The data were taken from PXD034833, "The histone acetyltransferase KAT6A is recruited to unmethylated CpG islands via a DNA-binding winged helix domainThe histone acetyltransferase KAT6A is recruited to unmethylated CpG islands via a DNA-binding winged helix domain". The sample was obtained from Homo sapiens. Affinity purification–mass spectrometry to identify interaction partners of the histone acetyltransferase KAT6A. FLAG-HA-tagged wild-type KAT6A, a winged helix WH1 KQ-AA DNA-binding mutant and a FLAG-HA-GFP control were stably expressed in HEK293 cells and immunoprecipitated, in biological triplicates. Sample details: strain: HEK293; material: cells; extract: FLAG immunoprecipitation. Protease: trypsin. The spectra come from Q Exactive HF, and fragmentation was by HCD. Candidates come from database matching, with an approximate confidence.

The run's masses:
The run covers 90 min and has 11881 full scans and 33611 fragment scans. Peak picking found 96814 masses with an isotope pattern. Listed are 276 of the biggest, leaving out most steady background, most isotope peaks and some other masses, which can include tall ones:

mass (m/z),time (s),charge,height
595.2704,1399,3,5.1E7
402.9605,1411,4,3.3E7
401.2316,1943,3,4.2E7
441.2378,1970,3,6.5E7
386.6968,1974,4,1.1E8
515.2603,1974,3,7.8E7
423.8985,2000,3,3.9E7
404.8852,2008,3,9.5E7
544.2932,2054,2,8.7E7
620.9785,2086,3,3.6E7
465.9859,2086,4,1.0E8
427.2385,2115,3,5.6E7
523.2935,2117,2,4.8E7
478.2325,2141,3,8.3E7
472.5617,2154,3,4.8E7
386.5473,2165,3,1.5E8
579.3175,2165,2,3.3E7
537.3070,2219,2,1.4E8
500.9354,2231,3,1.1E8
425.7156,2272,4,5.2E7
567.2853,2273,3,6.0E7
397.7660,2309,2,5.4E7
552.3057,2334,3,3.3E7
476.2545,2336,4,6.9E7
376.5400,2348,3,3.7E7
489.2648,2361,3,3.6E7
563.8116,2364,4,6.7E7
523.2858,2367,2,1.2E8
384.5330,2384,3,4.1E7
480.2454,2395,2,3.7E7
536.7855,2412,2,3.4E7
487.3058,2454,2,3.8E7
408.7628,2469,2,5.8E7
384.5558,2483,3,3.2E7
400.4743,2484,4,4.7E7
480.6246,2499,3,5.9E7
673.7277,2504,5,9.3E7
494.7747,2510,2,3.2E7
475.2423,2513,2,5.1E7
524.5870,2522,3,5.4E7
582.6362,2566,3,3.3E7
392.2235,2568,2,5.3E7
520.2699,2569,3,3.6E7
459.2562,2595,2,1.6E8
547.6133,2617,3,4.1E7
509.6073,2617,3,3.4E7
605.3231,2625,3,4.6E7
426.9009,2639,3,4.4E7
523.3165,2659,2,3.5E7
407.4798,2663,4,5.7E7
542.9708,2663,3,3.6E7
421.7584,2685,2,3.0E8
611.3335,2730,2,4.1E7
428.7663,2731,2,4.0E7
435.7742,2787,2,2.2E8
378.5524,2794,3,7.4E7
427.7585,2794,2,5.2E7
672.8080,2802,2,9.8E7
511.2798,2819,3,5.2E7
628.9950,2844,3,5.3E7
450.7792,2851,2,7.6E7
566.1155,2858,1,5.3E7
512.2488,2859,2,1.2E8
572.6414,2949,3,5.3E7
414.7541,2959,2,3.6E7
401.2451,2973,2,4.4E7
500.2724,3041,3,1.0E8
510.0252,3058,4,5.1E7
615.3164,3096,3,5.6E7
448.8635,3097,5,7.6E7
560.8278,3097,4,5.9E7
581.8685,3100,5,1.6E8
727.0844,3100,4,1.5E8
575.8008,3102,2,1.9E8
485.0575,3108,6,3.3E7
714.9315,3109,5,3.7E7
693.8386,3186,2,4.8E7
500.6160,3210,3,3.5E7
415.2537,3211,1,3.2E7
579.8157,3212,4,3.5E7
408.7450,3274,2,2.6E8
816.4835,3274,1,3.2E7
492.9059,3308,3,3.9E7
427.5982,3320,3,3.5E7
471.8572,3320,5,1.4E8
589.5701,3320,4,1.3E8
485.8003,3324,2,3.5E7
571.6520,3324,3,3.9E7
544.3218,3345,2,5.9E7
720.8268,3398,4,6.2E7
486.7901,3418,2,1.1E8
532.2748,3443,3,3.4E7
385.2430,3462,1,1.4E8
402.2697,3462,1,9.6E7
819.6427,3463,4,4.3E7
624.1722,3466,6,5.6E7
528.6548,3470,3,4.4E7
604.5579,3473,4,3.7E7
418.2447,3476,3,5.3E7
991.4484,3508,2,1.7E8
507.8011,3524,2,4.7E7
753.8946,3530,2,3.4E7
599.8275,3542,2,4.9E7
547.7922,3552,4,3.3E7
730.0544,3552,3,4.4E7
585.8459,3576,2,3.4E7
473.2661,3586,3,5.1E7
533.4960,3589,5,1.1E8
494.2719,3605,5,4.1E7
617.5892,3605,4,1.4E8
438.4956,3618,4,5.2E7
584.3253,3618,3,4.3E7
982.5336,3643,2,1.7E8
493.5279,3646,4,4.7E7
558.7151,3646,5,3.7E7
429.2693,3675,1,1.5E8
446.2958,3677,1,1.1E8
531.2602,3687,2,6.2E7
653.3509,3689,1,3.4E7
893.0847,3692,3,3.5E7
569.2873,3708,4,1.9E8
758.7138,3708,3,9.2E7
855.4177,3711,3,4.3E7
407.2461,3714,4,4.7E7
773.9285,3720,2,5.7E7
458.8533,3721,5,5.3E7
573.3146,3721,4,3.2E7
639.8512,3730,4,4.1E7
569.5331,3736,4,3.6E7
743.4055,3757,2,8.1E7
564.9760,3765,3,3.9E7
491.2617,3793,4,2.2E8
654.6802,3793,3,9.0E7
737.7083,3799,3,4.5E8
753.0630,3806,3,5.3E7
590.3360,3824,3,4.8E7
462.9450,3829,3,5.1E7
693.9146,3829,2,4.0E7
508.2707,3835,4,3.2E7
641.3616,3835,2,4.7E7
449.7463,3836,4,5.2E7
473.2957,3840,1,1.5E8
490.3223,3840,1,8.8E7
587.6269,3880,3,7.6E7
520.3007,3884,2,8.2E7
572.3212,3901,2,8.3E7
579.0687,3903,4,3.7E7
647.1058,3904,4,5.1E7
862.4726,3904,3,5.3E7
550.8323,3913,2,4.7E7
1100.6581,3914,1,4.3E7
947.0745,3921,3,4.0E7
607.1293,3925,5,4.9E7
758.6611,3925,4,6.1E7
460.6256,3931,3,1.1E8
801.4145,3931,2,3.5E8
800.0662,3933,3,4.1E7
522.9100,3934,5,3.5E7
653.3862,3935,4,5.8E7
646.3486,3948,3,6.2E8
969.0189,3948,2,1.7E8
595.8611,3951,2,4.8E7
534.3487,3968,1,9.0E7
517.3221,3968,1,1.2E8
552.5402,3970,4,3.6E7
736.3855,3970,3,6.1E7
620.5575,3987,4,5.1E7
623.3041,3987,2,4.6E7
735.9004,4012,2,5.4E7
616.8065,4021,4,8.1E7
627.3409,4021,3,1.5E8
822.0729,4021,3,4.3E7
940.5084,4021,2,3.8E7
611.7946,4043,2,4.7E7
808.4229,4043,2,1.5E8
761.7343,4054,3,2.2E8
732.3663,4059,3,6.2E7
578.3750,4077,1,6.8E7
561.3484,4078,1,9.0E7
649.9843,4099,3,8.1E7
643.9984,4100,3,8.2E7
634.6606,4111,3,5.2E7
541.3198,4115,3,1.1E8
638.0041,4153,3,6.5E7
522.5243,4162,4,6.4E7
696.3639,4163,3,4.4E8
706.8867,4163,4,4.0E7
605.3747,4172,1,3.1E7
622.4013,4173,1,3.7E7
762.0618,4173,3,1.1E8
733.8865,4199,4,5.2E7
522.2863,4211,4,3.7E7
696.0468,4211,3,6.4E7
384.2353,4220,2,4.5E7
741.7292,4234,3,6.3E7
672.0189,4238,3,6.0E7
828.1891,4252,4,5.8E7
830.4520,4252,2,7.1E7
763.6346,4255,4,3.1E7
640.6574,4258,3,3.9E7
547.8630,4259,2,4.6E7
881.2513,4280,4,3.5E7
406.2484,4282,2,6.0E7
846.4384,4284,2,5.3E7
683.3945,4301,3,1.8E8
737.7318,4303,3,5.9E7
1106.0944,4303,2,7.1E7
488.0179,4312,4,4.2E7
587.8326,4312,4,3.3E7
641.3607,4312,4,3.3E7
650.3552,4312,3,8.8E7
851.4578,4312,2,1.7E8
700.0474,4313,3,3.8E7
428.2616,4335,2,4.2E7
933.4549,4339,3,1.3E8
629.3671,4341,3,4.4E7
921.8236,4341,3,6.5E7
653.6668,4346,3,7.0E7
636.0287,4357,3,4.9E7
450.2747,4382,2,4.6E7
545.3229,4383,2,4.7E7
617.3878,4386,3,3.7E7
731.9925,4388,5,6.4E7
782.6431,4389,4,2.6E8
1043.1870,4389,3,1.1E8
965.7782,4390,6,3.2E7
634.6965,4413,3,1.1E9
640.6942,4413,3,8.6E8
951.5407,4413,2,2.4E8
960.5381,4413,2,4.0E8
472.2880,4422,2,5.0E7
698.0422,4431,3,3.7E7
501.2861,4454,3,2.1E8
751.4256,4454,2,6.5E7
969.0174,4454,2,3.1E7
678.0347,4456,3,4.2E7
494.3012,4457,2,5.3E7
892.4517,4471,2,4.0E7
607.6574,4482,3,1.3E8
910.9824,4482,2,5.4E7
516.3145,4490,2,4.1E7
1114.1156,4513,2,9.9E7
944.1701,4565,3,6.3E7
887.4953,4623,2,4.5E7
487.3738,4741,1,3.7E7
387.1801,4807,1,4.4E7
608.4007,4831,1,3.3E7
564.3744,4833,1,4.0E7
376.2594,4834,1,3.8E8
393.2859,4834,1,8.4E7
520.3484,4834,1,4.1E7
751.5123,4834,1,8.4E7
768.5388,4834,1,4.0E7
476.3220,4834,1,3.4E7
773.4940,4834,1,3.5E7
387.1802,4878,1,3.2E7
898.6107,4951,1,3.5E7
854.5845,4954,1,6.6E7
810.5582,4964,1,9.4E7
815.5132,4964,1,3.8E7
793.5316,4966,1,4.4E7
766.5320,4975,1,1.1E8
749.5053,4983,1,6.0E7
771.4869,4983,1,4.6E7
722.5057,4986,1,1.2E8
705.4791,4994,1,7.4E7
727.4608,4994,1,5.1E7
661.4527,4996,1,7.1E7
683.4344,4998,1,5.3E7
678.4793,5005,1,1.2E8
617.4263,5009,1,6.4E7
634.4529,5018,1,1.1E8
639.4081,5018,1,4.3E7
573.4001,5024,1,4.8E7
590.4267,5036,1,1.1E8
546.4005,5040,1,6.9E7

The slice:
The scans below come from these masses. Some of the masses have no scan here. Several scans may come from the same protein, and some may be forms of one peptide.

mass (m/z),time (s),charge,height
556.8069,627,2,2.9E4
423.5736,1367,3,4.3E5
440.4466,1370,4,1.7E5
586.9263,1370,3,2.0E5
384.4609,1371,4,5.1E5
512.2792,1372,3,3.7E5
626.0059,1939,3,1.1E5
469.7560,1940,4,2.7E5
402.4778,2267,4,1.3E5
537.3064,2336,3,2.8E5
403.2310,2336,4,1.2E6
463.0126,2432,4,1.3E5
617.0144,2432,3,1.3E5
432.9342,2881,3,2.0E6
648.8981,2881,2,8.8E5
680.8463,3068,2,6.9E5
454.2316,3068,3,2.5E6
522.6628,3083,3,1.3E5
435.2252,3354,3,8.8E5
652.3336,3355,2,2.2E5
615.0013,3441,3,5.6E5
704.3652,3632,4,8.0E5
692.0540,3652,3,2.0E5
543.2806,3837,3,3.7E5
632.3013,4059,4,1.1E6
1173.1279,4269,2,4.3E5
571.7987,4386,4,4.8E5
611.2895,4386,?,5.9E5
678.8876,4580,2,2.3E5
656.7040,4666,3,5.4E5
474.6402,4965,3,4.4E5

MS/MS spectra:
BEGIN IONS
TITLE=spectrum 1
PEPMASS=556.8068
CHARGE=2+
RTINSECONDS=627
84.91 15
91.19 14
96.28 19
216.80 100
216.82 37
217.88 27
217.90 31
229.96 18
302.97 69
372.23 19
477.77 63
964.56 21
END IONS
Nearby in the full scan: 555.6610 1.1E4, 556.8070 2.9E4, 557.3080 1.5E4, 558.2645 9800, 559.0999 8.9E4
Matched peaks:
m/z 372.23: y3
m/z 477.77: y10 2+
Match: SAPGGGSKVPQK
Estimated probability: 60%
Other candidates: none of these (prob. 40%)
Source protein: Nucleophosmin (NPM1, P06748), if the peptide is right

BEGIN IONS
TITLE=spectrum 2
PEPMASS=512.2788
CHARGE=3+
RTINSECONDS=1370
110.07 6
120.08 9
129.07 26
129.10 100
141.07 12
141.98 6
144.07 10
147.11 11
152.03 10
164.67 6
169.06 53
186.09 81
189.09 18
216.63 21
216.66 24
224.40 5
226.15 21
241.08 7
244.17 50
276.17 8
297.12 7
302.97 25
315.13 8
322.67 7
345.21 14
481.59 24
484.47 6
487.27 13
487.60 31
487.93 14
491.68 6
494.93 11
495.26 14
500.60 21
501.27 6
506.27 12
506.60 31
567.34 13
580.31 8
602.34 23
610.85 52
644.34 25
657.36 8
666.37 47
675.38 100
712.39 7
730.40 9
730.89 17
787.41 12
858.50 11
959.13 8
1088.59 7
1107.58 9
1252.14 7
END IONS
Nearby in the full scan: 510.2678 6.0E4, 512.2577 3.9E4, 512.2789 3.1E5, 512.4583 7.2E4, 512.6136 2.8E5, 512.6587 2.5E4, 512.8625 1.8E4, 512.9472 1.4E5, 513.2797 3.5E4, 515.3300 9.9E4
Matched peaks:
m/z 147.11: y1
m/z 244.17: y2
m/z 345.21: y3
m/z 602.34: y5
m/z 730.40: y6
m/z 858.50: y7
m/z 567.34: y9 2+
m/z 610.85: y10 2+
m/z 675.38: y11 2+
m/z 186.09: b2
m/z 315.13: b3
m/z 129.10: y1-H2O
m/z 226.15: y2-H2O
m/z 712.39: y6-H2O
m/z 666.37: y11-H2O 2+
m/z 730.89: y12-NH3 2+
m/z 169.06: b2-NH3
m/z 297.12: b3-H2O
m/z 787.41: b7-H2O
m/z 506.60: precursor-NH3 3+
m/z 276.17: FK internal
m/z 120.08: immonium F
Match: GQESFKKQEKTPK
Estimated probability: 99%
Source protein: Nucleophosmin (NPM1, P06748)

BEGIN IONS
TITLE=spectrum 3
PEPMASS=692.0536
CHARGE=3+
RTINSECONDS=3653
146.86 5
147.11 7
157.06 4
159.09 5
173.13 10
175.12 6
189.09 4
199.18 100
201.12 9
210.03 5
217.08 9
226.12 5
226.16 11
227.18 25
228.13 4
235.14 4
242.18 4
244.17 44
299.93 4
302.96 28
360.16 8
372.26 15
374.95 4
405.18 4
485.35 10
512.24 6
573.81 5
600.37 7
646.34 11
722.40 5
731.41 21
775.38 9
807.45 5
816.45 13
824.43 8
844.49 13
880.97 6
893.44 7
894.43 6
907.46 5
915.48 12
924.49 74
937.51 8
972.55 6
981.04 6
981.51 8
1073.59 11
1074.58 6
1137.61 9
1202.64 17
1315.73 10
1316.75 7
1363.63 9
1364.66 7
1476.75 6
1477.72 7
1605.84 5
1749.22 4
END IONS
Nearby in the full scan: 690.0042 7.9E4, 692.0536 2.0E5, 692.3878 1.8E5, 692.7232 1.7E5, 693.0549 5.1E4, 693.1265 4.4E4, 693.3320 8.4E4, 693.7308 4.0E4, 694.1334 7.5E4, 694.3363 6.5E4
Matched peaks:
m/z 147.11: y1
m/z 244.17: y2
m/z 372.26: y3
m/z 485.35: y4
m/z 600.37: y5
m/z 731.41: y6
m/z 844.49: y7
m/z 972.55: y8
m/z 1073.59: y9
m/z 1202.64: y10
m/z 1315.73: y11
m/z 722.40: y12 2+
m/z 816.45: y14 2+
m/z 880.97: y15 2+
m/z 924.49: y16 2+
m/z 981.04: y17 2+
m/z 227.18: b2
m/z 226.16: y2-H2O
m/z 807.45: y14-H2O 2+
m/z 915.48: y16-H2O 2+
m/z 199.18: a2
m/z 173.13: IS-CO internal
m/z 189.09: TS internal
m/z 201.12: IS internal
m/z 217.08: SE internal
m/z 242.18: KI internal
m/z 360.16: IMD internal
Match: IISETSKIETQIMDIKPK
Estimated probability: 99%
Source protein: Kinesin-like protein KIF20B (KIF20B, Q96Q89)

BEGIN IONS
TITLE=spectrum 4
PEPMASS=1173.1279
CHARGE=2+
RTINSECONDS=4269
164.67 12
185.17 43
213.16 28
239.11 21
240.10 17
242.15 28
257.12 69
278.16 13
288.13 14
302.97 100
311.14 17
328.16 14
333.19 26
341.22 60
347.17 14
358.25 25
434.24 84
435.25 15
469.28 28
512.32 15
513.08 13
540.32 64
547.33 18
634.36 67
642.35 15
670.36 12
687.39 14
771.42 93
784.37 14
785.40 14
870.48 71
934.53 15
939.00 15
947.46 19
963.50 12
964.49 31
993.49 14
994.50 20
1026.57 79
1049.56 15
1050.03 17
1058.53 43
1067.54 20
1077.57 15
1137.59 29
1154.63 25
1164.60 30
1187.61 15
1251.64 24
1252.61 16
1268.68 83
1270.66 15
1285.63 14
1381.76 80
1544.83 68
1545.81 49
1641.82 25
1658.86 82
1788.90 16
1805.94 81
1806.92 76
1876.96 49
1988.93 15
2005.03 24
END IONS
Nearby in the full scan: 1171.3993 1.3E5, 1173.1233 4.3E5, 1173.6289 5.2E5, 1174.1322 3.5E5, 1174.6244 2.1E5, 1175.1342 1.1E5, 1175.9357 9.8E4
Matched peaks:
m/z 333.19: y2
m/z 434.24: y3
m/z 547.33: y4
m/z 634.36: y5
m/z 771.42: y6
m/z 870.48: y7
m/z 1026.57: y9
m/z 1154.63: y10
m/z 1268.68: y11
m/z 1381.76: y12
m/z 1544.83: y13
m/z 1658.86: y14
m/z 1805.94: y15
m/z 1876.96: y16
m/z 939.00: y16 2+
m/z 2005.03: y17
m/z 213.16: b2
m/z 341.22: b3
m/z 469.28: b4
m/z 540.32: b5
m/z 687.39: b6
m/z 964.49: b8
m/z 1077.57: b9
m/z 1137.59: y10-NH3
m/z 1251.64: y11-NH3
m/z 1641.82: y14-NH3
m/z 1788.90: y15-NH3
m/z 994.50: y17-NH3 2+
m/z 1058.53: y18-NH3 2+
m/z 670.36: b6-NH3
m/z 947.46: b8-NH3
m/z 185.17: a2
m/z 512.32: a5
m/z 1164.60: precursor-NH3 2+
m/z 242.15: LQ internal
m/z 257.12: QQ internal
m/z 288.13: TW internal
m/z 328.16: QQA internal
m/z 347.17: QAF internal
Match: VLQQAFNYLNQGVVHSITWK
Estimated probability: 99%
Source protein: Importin-8 (IPO8, O15397)

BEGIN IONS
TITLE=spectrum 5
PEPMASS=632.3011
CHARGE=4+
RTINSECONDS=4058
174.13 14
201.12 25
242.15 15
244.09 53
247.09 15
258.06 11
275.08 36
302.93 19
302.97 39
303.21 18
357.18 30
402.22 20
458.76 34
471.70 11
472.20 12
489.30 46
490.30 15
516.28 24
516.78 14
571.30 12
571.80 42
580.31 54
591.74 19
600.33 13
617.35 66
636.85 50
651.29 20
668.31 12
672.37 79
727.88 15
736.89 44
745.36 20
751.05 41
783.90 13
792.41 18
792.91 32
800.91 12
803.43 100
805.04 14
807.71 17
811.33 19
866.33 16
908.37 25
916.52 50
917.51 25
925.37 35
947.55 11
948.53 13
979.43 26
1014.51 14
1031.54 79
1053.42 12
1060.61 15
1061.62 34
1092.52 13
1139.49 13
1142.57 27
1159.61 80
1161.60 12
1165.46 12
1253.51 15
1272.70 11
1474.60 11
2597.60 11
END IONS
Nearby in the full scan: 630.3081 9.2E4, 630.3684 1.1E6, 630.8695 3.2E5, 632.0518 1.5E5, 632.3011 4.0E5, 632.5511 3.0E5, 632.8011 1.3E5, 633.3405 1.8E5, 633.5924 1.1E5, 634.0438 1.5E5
Matched peaks:
m/z 303.21: y2
m/z 489.30: y3
m/z 617.35: y4
m/z 803.43: y5
m/z 402.22: y5 2+
m/z 916.52: y6
m/z 458.76: y6 2+
m/z 1031.54: y7
m/z 516.28: y7 2+
m/z 1159.61: y8
m/z 580.31: y8 2+
m/z 1272.70: y9
m/z 636.85: y9 2+
m/z 672.37: y10 2+
m/z 736.89: y11 2+
m/z 800.91: y12 2+
m/z 751.05: y17 3+
m/z 275.08: b2
m/z 925.37: b7
m/z 1053.42: b8
m/z 591.74: b9 2+
m/z 1253.51: b10
m/z 600.33: y4-NH3
m/z 1014.51: y7-NH3
m/z 1142.57: y8-NH3
m/z 571.30: y8-H2O 2+
m/z 571.80: y8-NH3 2+
m/z 727.88: y11-H2O 2+
m/z 792.41: y12-NH3 2+
m/z 258.06: b2-NH3
m/z 247.09: a2
m/z 242.15: IQ internal
m/z 244.09: DQ internal
m/z 357.18: IQD internal
m/z 792.91: y12-NH3 2+ isotope
Match: NC(+57.02)FRMTDQEAIQDLWQWRK as its M+1 isotope
Estimated probability: 99%
Source protein: Nucleophosmin (NPM1, P06748)

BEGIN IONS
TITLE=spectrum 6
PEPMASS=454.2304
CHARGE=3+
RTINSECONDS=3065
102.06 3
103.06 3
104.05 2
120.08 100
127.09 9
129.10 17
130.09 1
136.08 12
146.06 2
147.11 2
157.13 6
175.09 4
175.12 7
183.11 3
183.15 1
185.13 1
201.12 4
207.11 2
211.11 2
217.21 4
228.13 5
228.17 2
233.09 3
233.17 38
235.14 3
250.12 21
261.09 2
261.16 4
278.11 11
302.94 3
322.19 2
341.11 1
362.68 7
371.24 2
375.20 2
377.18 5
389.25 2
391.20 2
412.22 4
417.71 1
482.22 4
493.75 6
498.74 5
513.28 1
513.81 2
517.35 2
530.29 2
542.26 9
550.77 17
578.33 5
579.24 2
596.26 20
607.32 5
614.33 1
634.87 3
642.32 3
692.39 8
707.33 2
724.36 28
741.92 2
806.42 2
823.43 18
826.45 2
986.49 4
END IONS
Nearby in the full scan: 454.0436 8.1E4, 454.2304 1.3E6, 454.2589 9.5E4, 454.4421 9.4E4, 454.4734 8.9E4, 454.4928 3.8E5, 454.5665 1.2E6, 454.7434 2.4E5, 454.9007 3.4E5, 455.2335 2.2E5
Matched peaks:
m/z 175.12: y1
m/z 322.19: y2
m/z 482.22: y3
m/z 596.26: y4
m/z 724.36: y5
m/z 362.68: y5 2+
m/z 823.43: y6
m/z 412.22: y6 2+
m/z 986.49: y7
m/z 493.75: y7 2+
m/z 550.77: y8 2+
m/z 607.32: y9 2+
m/z 261.16: b2
m/z 375.20: b3
m/z 579.24: y4-NH3
m/z 707.33: y5-NH3
m/z 542.26: y8-NH3 2+
m/z 233.17: a2
m/z 228.13: IN internal
m/z 228.17: VK internal
m/z 250.12: NY-CO internal
m/z 278.11: NY internal
m/z 377.18: NYV internal
m/z 391.20: INY internal
m/z 120.08: immonium F
m/z 136.08: immonium Y
Match: FINYVKNC(+57.02)FR
Estimated probability: 90%
Source protein: Nucleophosmin (NPM1, P06748)

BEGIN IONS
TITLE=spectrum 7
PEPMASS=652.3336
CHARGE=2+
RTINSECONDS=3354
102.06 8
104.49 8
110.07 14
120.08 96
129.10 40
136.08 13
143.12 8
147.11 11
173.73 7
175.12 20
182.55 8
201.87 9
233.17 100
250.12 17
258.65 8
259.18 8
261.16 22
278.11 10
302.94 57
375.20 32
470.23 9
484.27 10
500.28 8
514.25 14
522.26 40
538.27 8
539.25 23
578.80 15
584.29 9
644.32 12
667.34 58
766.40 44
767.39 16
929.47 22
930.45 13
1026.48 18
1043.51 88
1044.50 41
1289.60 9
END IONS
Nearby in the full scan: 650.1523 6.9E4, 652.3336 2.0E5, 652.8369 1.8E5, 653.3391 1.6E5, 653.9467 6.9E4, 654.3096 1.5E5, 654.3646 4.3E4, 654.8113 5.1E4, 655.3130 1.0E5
Compared with scan 6, the neutral mass is about 57.02 Da lighter. The peaks in common include that scan's b2, b3 and y1. Shifted by that mass, divided by the ion's charge: scan 6's y4 to 539.25, y5 to 667.34, y6 to 766.40, y7 to 929.47, y8 2+ to 522.26.
Matched peaks:
m/z 175.12: y1
m/z 539.25: y4
m/z 667.34: y5
m/z 766.40: y6
m/z 929.47: y7
m/z 1043.51: y8
m/z 522.26: y8 2+
m/z 578.80: y9 2+
m/z 261.16: b2
m/z 375.20: b3
m/z 538.27: b4
m/z 1026.48: y8-NH3
m/z 233.17: a2
m/z 250.12: NY-CO internal
m/z 278.11: NY internal
m/z 120.08: immonium F
m/z 136.08: immonium Y
Match: FINYVKNCFR
Estimated probability: 99%
Source protein: Nucleophosmin (NPM1, P06748)

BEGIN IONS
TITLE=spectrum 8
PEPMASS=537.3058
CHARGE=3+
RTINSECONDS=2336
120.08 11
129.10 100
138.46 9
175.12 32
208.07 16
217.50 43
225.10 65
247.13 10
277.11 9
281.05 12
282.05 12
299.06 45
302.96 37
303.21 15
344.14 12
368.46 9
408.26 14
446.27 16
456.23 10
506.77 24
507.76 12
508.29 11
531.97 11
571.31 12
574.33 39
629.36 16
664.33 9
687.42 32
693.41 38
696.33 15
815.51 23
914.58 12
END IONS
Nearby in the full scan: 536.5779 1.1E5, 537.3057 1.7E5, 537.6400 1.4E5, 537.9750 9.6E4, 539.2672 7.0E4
Matched peaks:
m/z 175.12: y1
m/z 446.27: y4
m/z 574.33: y5
m/z 687.42: y6
m/z 815.51: y7
m/z 408.26: y7 2+
m/z 914.58: y8
m/z 629.36: y11 2+
m/z 693.41: y12 2+
m/z 225.10: b2
m/z 696.33: b6
m/z 344.14: DEV internal
Match: SHKDEVVKIQSLAR
Estimated probability: 99%
Source protein: Ras GTPase-activating-like protein IQGAP1 (IQGAP1, P46940)

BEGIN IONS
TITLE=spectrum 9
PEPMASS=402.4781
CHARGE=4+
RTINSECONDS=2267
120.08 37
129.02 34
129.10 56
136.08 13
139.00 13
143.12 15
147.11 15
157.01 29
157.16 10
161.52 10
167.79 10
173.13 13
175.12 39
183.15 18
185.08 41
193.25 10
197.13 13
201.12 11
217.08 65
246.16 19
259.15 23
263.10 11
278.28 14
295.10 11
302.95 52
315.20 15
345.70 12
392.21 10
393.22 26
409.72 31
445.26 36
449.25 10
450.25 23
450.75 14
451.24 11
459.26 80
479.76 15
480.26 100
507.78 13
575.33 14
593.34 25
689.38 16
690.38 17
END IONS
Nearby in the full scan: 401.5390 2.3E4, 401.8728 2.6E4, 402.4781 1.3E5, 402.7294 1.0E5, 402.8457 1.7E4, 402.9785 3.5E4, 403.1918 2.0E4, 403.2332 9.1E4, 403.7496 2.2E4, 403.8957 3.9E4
Matched peaks:
m/z 175.12: y1
m/z 246.16: y2
m/z 393.22: y3
m/z 480.26: y4
m/z 593.34: y5
m/z 690.38: y6
m/z 345.70: y6 2+
m/z 129.10: b2 2+
m/z 409.72: b8 2+
m/z 459.26: b9 2+
m/z 507.78: b10 2+
m/z 575.33: y5-H2O
m/z 450.25: b9-H2O 2+
m/z 450.75: b9-NH3 2+
m/z 173.13: LS-CO internal
m/z 197.13: VP internal
m/z 201.12: LS internal
m/z 120.08: immonium F
Match: KKKDGSSSVPLSFAR
Estimated probability: 99%
Source protein: Nucleolar MIF4G domain-containing protein 1 (NOM1, Q5C9Z4)

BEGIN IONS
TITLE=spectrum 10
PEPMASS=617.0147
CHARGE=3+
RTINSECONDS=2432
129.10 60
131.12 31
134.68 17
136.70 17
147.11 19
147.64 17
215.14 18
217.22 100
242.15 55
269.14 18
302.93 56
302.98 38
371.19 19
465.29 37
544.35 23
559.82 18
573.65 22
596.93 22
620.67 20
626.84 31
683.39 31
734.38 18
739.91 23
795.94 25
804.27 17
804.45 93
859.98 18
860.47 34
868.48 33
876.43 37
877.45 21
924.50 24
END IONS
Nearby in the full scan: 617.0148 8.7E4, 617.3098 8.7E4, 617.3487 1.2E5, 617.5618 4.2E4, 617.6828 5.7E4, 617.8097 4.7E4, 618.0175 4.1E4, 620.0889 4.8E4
Matched peaks:
m/z 147.11: y1
m/z 924.50: y7
m/z 626.84: y10 2+
m/z 683.39: y11 2+
m/z 804.45: y13 2+
m/z 868.48: y14 2+
m/z 242.15: b2
m/z 371.19: b3
m/z 129.10: y1-H2O
m/z 795.94: y13-NH3 2+
Match: IQEILTQVKQHQQQK
Estimated probability: 99%
Source protein: Insulin-like growth factor 2 mRNA-binding protein 3 (IGF2BP3, O00425)

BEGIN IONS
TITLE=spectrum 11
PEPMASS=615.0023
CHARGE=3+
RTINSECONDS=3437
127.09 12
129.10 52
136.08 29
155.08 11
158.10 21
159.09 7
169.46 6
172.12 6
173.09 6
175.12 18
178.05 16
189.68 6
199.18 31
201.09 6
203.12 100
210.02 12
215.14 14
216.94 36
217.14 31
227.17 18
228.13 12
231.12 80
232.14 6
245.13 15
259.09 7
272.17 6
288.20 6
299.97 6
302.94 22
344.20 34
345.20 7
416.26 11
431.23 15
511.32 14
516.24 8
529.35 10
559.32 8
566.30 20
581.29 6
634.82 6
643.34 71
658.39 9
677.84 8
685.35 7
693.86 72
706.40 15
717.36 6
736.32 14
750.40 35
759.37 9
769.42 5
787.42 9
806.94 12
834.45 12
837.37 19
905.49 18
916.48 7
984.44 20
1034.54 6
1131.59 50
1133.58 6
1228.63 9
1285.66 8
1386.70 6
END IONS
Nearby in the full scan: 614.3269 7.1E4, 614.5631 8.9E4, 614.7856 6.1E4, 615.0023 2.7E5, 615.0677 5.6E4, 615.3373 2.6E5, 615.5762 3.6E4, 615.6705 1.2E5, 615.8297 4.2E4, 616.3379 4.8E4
Matched peaks:
m/z 175.12: y1
m/z 232.14: y2
m/z 431.23: y4
m/z 559.32: y5
m/z 706.40: y6
m/z 834.45: y7
m/z 905.49: y8
m/z 1034.54: y9
m/z 1131.59: y10
m/z 566.30: y10 2+
m/z 1228.63: y11
m/z 1285.66: y12
m/z 643.34: y12 2+
m/z 1386.70: y13
m/z 693.86: y13 2+
m/z 750.40: y14 2+
m/z 806.94: y15 2+
m/z 231.12: b2
m/z 344.20: b3
m/z 634.82: y12-NH3 2+
m/z 685.35: y13-NH3 2+
m/z 203.12: a2
m/z 127.09: GP-CO internal
m/z 155.08: GP internal
m/z 173.09: EA-CO internal
m/z 199.18: II-CO internal
m/z 201.09: EA internal
m/z 215.14: IT internal
m/z 227.17: II internal
Match: MVIITGPPEAQFKAQGR
Estimated probability: 99%
Source protein: Insulin-like growth factor 2 mRNA-binding protein 3 (IGF2BP3, O00425) (or a close relative)

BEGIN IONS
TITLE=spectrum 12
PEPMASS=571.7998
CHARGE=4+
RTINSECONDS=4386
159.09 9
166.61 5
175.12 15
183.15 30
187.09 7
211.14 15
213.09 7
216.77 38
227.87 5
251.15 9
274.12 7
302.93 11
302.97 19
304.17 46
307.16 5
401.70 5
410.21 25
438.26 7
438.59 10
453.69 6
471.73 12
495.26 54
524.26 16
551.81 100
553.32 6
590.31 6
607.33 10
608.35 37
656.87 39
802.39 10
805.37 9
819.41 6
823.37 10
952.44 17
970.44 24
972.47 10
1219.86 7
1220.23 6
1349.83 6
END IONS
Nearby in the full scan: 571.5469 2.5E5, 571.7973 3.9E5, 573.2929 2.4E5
Matched peaks:
m/z 175.12: y1
m/z 607.33: y4
m/z 304.17: y4 2+
m/z 819.41: y6
m/z 410.21: y6 2+
m/z 495.26: y8 2+
m/z 551.81: y9 2+
m/z 608.35: y10 2+
m/z 656.87: y11 2+
m/z 274.12: b2
m/z 524.26: b4
m/z 823.37: b7
m/z 970.44: b8
m/z 590.31: y4-NH3
m/z 802.39: y6-NH3
m/z 401.70: y6-NH3 2+
m/z 805.37: b7-H2O
m/z 952.44: b8-H2O
m/z 183.15: PI-CO internal
m/z 211.14: PI internal
m/z 213.09: PD internal
m/z 251.15: LH internal
m/z 159.09: immonium W
Match: SWLHPDSFPILGLPDFRER as its M+2 isotope
Estimated probability: 99%
Source protein: Zinc finger protein 316 (ZNF316, A6NFI3)

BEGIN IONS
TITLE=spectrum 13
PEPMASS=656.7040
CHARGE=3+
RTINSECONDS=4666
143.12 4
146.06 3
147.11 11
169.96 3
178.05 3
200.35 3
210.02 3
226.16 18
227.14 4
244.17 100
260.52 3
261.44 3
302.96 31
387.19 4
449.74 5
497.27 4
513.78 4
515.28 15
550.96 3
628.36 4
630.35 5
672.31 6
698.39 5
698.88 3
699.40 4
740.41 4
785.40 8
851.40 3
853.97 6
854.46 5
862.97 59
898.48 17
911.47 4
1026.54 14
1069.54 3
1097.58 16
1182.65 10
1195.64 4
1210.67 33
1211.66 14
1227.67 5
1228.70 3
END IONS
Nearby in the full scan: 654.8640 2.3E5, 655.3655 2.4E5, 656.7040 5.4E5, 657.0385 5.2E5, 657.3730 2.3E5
Matched peaks:
m/z 147.11: y1
m/z 244.17: y2
m/z 630.35: y6
m/z 672.31: b5
m/z 785.40: b6
m/z 898.48: b7
m/z 449.74: b7 2+
m/z 1026.54: b8
m/z 513.78: b8 2+
m/z 1097.58: b9
m/z 1210.67: b10
m/z 698.39: b12 2+
m/z 862.97: b15 2+
m/z 226.16: y2-H2O
m/z 227.14: y2-NH3
m/z 740.41: b13-NH3 2+
m/z 853.97: b15-H2O 2+
m/z 854.46: b15-NH3 2+
m/z 146.06: a1
m/z 387.19: GTID internal
Match: (+42.01)-MDLNRIIQALKGTIDPK
Estimated probability: 99%
Source protein: Importin-8 (IPO8, O15397)

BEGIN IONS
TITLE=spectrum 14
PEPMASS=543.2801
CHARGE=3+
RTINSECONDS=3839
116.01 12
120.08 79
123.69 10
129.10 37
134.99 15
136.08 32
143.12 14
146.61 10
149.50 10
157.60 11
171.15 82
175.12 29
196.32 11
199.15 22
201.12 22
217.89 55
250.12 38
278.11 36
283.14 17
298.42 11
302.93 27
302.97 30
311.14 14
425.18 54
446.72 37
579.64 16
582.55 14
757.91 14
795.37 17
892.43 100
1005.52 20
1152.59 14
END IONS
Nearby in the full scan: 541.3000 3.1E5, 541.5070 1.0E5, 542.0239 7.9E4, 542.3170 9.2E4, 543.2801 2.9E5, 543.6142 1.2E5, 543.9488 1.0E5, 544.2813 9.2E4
Matched peaks:
m/z 892.43: y8
m/z 446.72: y8 2+
m/z 1005.52: y9
m/z 1152.59: y10
m/z 199.15: b2
m/z 129.10: y1-H2O
m/z 171.15: a2
m/z 250.12: NY-CO internal
m/z 278.11: NY internal
m/z 283.14: YF-CO internal
m/z 311.14: YF internal
m/z 425.18: NYF internal
m/z 120.08: immonium F
m/z 136.08: immonium Y
Match: VVNYFIPSHYFGGK
Estimated probability: 90%
Source protein: E3 ubiquitin-protein ligase SHPRH (SHPRH, Q149N8)

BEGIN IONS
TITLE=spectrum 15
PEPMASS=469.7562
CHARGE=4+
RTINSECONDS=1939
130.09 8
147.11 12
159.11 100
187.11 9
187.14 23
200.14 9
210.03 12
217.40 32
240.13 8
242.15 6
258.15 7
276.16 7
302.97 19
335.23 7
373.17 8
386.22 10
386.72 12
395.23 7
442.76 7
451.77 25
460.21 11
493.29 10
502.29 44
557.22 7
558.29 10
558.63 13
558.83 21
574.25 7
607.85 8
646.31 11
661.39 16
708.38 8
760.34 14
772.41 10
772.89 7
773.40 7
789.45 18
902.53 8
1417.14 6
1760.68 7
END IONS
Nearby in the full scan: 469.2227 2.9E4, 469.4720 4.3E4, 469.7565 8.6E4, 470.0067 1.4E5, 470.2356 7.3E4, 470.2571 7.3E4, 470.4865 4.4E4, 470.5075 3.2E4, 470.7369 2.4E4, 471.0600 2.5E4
Matched peaks:
m/z 147.11: y1
m/z 276.16: y2
m/z 661.39: y5
m/z 789.45: y6
m/z 395.23: y6 2+
m/z 902.53: y7
m/z 451.77: y7 2+
m/z 502.29: y8 2+
m/z 558.83: y9 2+
m/z 187.11: b2
m/z 646.31: b6
m/z 760.34: b7
m/z 130.09: y1-NH3
m/z 258.15: y2-H2O
m/z 772.41: y6-NH3
m/z 386.22: y6-H2O 2+
m/z 386.72: y6-NH3 2+
m/z 442.76: y7-H2O 2+
m/z 493.29: y8-H2O 2+
m/z 708.38: y12-NH3 2+
m/z 772.89: y13-NH3 2+
m/z 159.11: a2
m/z 242.15: LQ internal
m/z 373.17: KED internal
m/z 460.21: KEDS internal
Match: SVKEDSNLTLQEKKEK
Estimated probability: 99%
Source protein: Ras GTPase-activating-like protein IQGAP1 (IQGAP1, P46940)

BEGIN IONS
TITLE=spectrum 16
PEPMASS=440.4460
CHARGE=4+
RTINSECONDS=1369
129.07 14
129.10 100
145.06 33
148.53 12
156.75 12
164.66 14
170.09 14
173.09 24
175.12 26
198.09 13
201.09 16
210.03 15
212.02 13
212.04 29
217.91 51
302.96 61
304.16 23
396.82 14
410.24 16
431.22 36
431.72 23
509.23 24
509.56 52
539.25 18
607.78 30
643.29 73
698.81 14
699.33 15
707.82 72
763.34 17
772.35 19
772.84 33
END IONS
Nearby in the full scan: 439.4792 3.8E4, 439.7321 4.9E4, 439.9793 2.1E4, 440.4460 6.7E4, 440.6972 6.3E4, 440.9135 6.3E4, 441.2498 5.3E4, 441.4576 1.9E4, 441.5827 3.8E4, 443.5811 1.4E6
Matched peaks:
m/z 175.12: y1
m/z 304.16: y2
m/z 607.78: y10 2+
m/z 643.29: y11 2+
m/z 707.82: y12 2+
m/z 772.35: y13 2+
m/z 145.06: b2
m/z 698.81: y12-H2O 2+
m/z 763.34: y13-H2O 2+
m/z 198.09: b3-H2O
Match: SGAEEASGHRQDTEER
Estimated probability: 90%
Source protein: Nucleolar MIF4G domain-containing protein 1 (NOM1, Q5C9Z4)

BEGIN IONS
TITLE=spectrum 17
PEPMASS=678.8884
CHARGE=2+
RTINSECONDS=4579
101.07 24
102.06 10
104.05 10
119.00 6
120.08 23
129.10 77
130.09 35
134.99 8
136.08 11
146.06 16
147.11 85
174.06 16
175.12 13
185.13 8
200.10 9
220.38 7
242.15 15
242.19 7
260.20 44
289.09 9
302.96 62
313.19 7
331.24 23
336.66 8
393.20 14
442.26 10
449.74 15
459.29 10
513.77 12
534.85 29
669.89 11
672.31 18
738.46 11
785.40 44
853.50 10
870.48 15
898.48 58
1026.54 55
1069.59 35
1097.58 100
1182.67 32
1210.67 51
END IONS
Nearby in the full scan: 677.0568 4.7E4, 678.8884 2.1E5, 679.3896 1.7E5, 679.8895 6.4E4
Compared with scan 13, the neutral mass is about 611.33 Da lighter. Recurring here: that scan's b6, b7, b7 2+, b8, b8 2+, b9, b10 and y1.
Matched peaks:
m/z 147.11: y1
m/z 260.20: y2
m/z 331.24: y3
m/z 459.29: y4
m/z 534.85: y9 2+
m/z 174.06: b1
m/z 289.09: b2
m/z 672.31: b5
m/z 336.66: b5 2+
m/z 785.40: b6
m/z 393.20: b6 2+
m/z 898.48: b7
m/z 449.74: b7 2+
m/z 1026.54: b8
m/z 513.77: b8 2+
m/z 1097.58: b9
m/z 1210.67: b10
m/z 129.10: y1-H2O
m/z 130.09: y1-NH3
m/z 242.19: y2-H2O
m/z 442.26: y4-NH3
m/z 146.06: a1
m/z 870.48: a7
m/z 1182.67: a10
m/z 669.89: precursor-H2O 2+
m/z 185.13: AL internal
m/z 200.10: QA internal
m/z 242.15: IQ internal
m/z 313.19: IQA internal
m/z 101.07: immonium Q
m/z 104.05: immonium M
Match: (+42.01)-MDLNRIIQALK
Estimated probability: 99%
Source protein: Importin-8 (IPO8, O15397)

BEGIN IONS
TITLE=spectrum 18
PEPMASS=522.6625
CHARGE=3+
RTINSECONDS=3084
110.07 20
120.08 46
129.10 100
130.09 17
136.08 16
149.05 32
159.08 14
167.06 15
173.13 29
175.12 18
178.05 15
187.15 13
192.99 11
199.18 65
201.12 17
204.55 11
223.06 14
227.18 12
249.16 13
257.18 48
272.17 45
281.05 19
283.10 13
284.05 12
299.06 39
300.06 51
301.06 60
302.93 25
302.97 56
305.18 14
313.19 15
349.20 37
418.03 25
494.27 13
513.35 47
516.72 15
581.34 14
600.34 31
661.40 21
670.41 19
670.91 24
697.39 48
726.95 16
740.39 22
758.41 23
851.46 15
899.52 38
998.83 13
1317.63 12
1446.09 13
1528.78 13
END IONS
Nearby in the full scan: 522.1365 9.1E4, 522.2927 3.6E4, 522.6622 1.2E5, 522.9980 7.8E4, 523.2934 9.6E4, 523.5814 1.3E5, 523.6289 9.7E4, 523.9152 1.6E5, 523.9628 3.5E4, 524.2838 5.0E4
Matched peaks:
m/z 175.12: y1
m/z 513.35: y4
m/z 257.18: y4 2+
m/z 899.52: y8
m/z 670.41: y12 2+
m/z 726.95: y13 2+
m/z 227.18: b2
m/z 661.40: y12-H2O 2+
m/z 199.18: a2
m/z 670.91: y12 2+ isotope
Match: IIQALKGTIDPKLR
Estimated probability: 90%
Source protein: Importin-8 (IPO8, O15397)

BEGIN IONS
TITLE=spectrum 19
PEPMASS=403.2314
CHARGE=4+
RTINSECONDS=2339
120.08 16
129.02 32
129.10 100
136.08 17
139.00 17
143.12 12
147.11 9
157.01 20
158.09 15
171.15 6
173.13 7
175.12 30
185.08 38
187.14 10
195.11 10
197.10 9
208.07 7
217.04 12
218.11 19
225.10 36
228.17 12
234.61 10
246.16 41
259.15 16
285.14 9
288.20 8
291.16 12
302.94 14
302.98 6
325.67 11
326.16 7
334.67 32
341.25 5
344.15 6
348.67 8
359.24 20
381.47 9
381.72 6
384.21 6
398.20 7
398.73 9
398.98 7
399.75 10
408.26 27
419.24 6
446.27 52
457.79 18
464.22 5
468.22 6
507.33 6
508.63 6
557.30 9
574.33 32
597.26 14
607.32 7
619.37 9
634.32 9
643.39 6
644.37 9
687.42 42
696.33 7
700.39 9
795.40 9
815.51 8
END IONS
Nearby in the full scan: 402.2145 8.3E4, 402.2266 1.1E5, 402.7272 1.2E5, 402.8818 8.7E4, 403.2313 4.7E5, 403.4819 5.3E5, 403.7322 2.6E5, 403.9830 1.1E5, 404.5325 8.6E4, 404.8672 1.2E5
The same neutral mass as scan 8, at another charge and at about the same time. Shared peaks include scan 8's b2, b6, y1, y4, y5, y6, y7 and y7 2+.
Matched peaks:
m/z 175.12: y1
m/z 246.16: y2
m/z 359.24: y3
m/z 446.27: y4
m/z 574.33: y5
m/z 687.42: y6
m/z 815.51: y7
m/z 408.26: y7 2+
m/z 457.79: y8 2+
m/z 507.33: y9 2+
m/z 381.47: y13 4+
m/z 225.10: b2
m/z 468.22: b4
m/z 234.61: b4 2+
m/z 597.26: b5
m/z 696.33: b6
m/z 348.67: b6 2+
m/z 795.40: b7
m/z 398.20: b7 2+
m/z 158.09: y1-NH3
m/z 557.30: y5-NH3
m/z 399.75: y7-NH3 2+
m/z 197.10: a2
m/z 398.73: precursor-H2O 4+
m/z 398.98: precursor-NH3 4+
m/z 228.17: VK internal
m/z 341.25: VKI internal
m/z 344.15: DEV internal
m/z 381.72: y13 4+ isotope
Match: SHKDEVVKIQSLAR
Estimated probability: 99%
Source protein: Ras GTPase-activating-like protein IQGAP1 (IQGAP1, P46940)

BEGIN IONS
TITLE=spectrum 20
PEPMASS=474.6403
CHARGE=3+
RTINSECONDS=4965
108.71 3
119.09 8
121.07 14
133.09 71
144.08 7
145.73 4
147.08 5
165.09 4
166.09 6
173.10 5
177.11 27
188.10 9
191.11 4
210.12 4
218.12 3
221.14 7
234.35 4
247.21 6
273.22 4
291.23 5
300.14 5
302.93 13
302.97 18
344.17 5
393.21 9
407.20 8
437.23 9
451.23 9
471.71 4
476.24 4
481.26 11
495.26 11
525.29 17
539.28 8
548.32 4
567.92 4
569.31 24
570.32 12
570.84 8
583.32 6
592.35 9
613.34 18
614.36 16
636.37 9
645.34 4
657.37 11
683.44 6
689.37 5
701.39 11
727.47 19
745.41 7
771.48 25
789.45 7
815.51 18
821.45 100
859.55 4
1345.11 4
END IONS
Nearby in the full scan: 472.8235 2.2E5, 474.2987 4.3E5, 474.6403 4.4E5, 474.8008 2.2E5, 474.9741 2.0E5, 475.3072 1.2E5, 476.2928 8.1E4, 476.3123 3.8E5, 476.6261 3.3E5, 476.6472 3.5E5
Matched peaks: no ion series assigned
Match: unknown

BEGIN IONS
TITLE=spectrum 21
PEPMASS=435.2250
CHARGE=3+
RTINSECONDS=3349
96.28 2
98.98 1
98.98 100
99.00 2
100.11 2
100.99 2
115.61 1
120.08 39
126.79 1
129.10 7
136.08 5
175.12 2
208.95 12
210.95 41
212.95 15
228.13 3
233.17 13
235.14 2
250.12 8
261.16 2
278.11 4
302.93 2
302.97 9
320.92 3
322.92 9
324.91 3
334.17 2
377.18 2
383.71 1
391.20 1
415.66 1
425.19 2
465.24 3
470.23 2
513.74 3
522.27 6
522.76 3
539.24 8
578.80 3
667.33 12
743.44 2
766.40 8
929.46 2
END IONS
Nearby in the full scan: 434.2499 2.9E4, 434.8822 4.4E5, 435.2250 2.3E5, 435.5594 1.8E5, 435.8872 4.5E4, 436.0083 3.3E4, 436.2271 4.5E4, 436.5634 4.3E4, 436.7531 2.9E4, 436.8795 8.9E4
Same neutral mass as scan 7, at another charge and at about the same time. Recurring here: scan 7's b2, y1, y4, y5, y6, y7 and y9 2+.
Matched peaks:
m/z 175.12: y1
m/z 425.19: y3
m/z 539.24: y4
m/z 667.33: y5
m/z 334.17: y5 2+
m/z 766.40: y6
m/z 383.71: y6 2+
m/z 929.46: y7
m/z 465.24: y7 2+
m/z 578.80: y9 2+
m/z 261.16: b2
m/z 513.74: y8-NH3 2+
m/z 233.17: a2
m/z 377.18: NYV internal
m/z 391.20: INY internal
m/z 120.08: immonium F
m/z 136.08: immonium Y
Match: FINYVKNCFR
Estimated probability: 99%
Source protein: Nucleophosmin (NPM1, P06748)

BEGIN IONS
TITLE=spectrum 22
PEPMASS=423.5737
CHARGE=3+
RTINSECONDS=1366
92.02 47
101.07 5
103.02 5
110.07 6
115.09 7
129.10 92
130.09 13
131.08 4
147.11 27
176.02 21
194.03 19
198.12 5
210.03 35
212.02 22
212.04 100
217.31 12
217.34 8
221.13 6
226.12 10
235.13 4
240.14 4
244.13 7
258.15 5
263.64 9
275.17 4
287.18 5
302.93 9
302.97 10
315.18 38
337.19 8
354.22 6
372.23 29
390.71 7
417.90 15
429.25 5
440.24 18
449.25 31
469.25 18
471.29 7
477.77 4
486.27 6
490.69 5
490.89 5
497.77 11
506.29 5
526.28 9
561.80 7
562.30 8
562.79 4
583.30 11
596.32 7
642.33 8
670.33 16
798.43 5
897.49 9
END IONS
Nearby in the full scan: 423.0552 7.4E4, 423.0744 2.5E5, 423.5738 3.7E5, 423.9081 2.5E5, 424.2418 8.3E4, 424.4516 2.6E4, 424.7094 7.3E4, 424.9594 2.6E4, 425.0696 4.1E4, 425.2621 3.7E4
Matched peaks:
m/z 147.11: y1
m/z 275.17: y2
m/z 372.23: y3
m/z 471.29: y4
m/z 429.25: y9 2+
m/z 477.77: y10 2+
m/z 315.18: b3
m/z 469.25: b5
m/z 235.13: b5 2+
m/z 526.28: b6
m/z 263.64: b6 2+
m/z 583.30: b7
m/z 670.33: b8
m/z 798.43: b9
m/z 897.49: b10
m/z 449.25: b10 2+
m/z 497.77: b11 2+
m/z 561.80: b12 2+
m/z 129.10: y1-H2O
m/z 130.09: y1-NH3
m/z 258.15: y2-NH3
m/z 354.22: y3-H2O
m/z 390.71: b9-H2O 2+
m/z 440.24: b10-H2O 2+
m/z 287.18: a3
m/z 642.33: a8
m/z 417.90: precursor-NH3 3+
m/z 226.12: APG internal
m/z 101.07: immonium Q
m/z 562.30: b12 2+ isotope
Match: RSAPGGGSKVPQK
Estimated probability: 99%
Source protein: Nucleophosmin (NPM1, P06748)

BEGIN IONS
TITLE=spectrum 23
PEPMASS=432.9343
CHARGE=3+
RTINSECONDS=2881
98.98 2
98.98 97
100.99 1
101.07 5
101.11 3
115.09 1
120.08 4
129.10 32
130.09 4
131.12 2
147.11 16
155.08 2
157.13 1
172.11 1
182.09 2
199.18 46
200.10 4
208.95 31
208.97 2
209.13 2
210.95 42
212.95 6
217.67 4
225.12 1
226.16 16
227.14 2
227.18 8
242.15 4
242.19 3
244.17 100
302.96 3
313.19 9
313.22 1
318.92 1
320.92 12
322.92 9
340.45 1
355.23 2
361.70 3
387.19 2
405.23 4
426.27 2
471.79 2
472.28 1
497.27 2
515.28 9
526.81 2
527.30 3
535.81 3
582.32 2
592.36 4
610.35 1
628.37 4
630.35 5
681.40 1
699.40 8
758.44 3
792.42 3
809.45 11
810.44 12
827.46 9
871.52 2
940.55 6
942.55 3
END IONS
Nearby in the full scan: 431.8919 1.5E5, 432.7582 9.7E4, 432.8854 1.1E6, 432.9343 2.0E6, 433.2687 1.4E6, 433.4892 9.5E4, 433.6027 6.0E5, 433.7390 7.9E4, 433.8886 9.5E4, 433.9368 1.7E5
Compared with scan 18, the neutral mass is about 269.18 Da lighter. The peaks in common include that scan's b2. Shifted by that mass, divided by the ion's charge: scan 18's y4 to 244.17 (y2 here), y8 to 630.35 (y6 here), y12 2+ to 535.81 (y10 2+ here), y13 2+ to 592.36 (y11 2+ here).
Matched peaks:
m/z 147.11: y1
m/z 244.17: y2
m/z 472.28: y4
m/z 630.35: y6
m/z 758.44: y7
m/z 871.52: y8
m/z 942.55: y9
m/z 471.79: y9 2+
m/z 535.81: y10 2+
m/z 592.36: y11 2+
m/z 227.18: b2
m/z 355.23: b3
m/z 426.27: b4
m/z 129.10: y1-H2O
m/z 130.09: y1-NH3
m/z 226.16: y2-H2O
m/z 227.14: y2-NH3
m/z 526.81: y10-H2O 2+
m/z 527.30: y10-NH3 2+
m/z 199.18: a2
m/z 313.19: IQA internal
m/z 313.22: ALK internal
m/z 387.19: GTID internal
m/z 101.07: immonium Q
m/z 101.11: immonium K
Match: IIQALKGTIDPK
Estimated probability: 99%
Source protein: Importin-8 (IPO8, O15397)

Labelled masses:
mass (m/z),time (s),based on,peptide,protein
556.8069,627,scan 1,SAPGGGSKVPQK (uncertain),"NPM1, if the peptide is right"
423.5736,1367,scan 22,RSAPGGGSKVPQK,NPM1
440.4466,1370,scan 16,SGAEEASGHRQDTEER,NOM1
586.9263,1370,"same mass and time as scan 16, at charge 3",SGAEEASGHRQDTEER,NOM1
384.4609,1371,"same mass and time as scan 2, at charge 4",GQESFKKQEKTPK,NPM1
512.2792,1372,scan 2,GQESFKKQEKTPK,NPM1
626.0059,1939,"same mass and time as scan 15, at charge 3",SVKEDSNLTLQEKKEK,IQGAP1
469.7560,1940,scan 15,SVKEDSNLTLQEKKEK,IQGAP1
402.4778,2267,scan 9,KKKDGSSSVPLSFAR,NOM1
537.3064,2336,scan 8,SHKDEVVKIQSLAR,IQGAP1
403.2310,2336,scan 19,SHKDEVVKIQSLAR,IQGAP1
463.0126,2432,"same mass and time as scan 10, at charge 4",IQEILTQVKQHQQQK,IGF2BP3
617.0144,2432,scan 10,IQEILTQVKQHQQQK,IGF2BP3
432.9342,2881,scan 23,IIQALKGTIDPK,IPO8
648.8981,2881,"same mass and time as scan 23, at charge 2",IIQALKGTIDPK,IPO8
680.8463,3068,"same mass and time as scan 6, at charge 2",FINYVKNC(+57.02)FR,NPM1
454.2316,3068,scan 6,FINYVKNC(+57.02)FR,NPM1
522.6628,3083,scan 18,IIQALKGTIDPKLR,IPO8
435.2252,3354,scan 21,FINYVKNCFR,NPM1
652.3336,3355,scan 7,FINYVKNCFR,NPM1
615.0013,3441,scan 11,MVIITGPPEAQFKAQGR,IGF2BP3 (or a close relative)
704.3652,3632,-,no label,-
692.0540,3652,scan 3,IISETSKIETQIMDIKPK,KIF20B
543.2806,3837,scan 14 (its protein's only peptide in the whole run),VVNYFIPSHYFGGK,SHPRH (rests on one peptide)
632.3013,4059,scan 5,NC(+57.02)FRMTDQEAIQDLWQWRK as its M+1 isotope,NPM1
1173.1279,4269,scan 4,VLQQAFNYLNQGVVHSITWK,IPO8
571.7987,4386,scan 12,SWLHPDSFPILGLPDFRER as its M+2 isotope,ZNF316
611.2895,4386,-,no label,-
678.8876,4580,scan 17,(+42.01)-MDLNRIIQALK,IPO8
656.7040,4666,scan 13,(+42.01)-MDLNRIIQALKGTIDPK,IPO8
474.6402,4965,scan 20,no label,-

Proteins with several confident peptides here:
- Scans 2, 5, 6, 7, 21 and 22: 4 peptides of Nucleophosmin (NPM1, P06748). These scans cover residues 142-154, 224-236 and 268-292 of its 294 residues. Scan 1 may belong here too.
- Scans 4, 13, 17, 18 and 23: 5 peptides of Importin-8 (IPO8, O15397). These scans cover residues 1-19 and 322-341 of its 1037 residues.
- Scans 8, 15 and 19: 2 peptides of Ras GTPase-activating-like protein IQGAP1 (IQGAP1, P46940). These scans cover residues 804-817 and 1443-1458 of its 1657 residues.
- Scans 9 and 16: 2 peptides of Nucleolar MIF4G domain-containing protein 1 (NOM1, Q5C9Z4). These scans cover residues 114-129 and 199-213 of its 860 residues.
- Scans 10 and 11: 2 peptides of Insulin-like growth factor 2 mRNA-binding protein 3 (IGF2BP3, O00425). These scans cover residues 453-469 and 553-567 of its 579 residues. 1 of the peptides could also come from a close relative.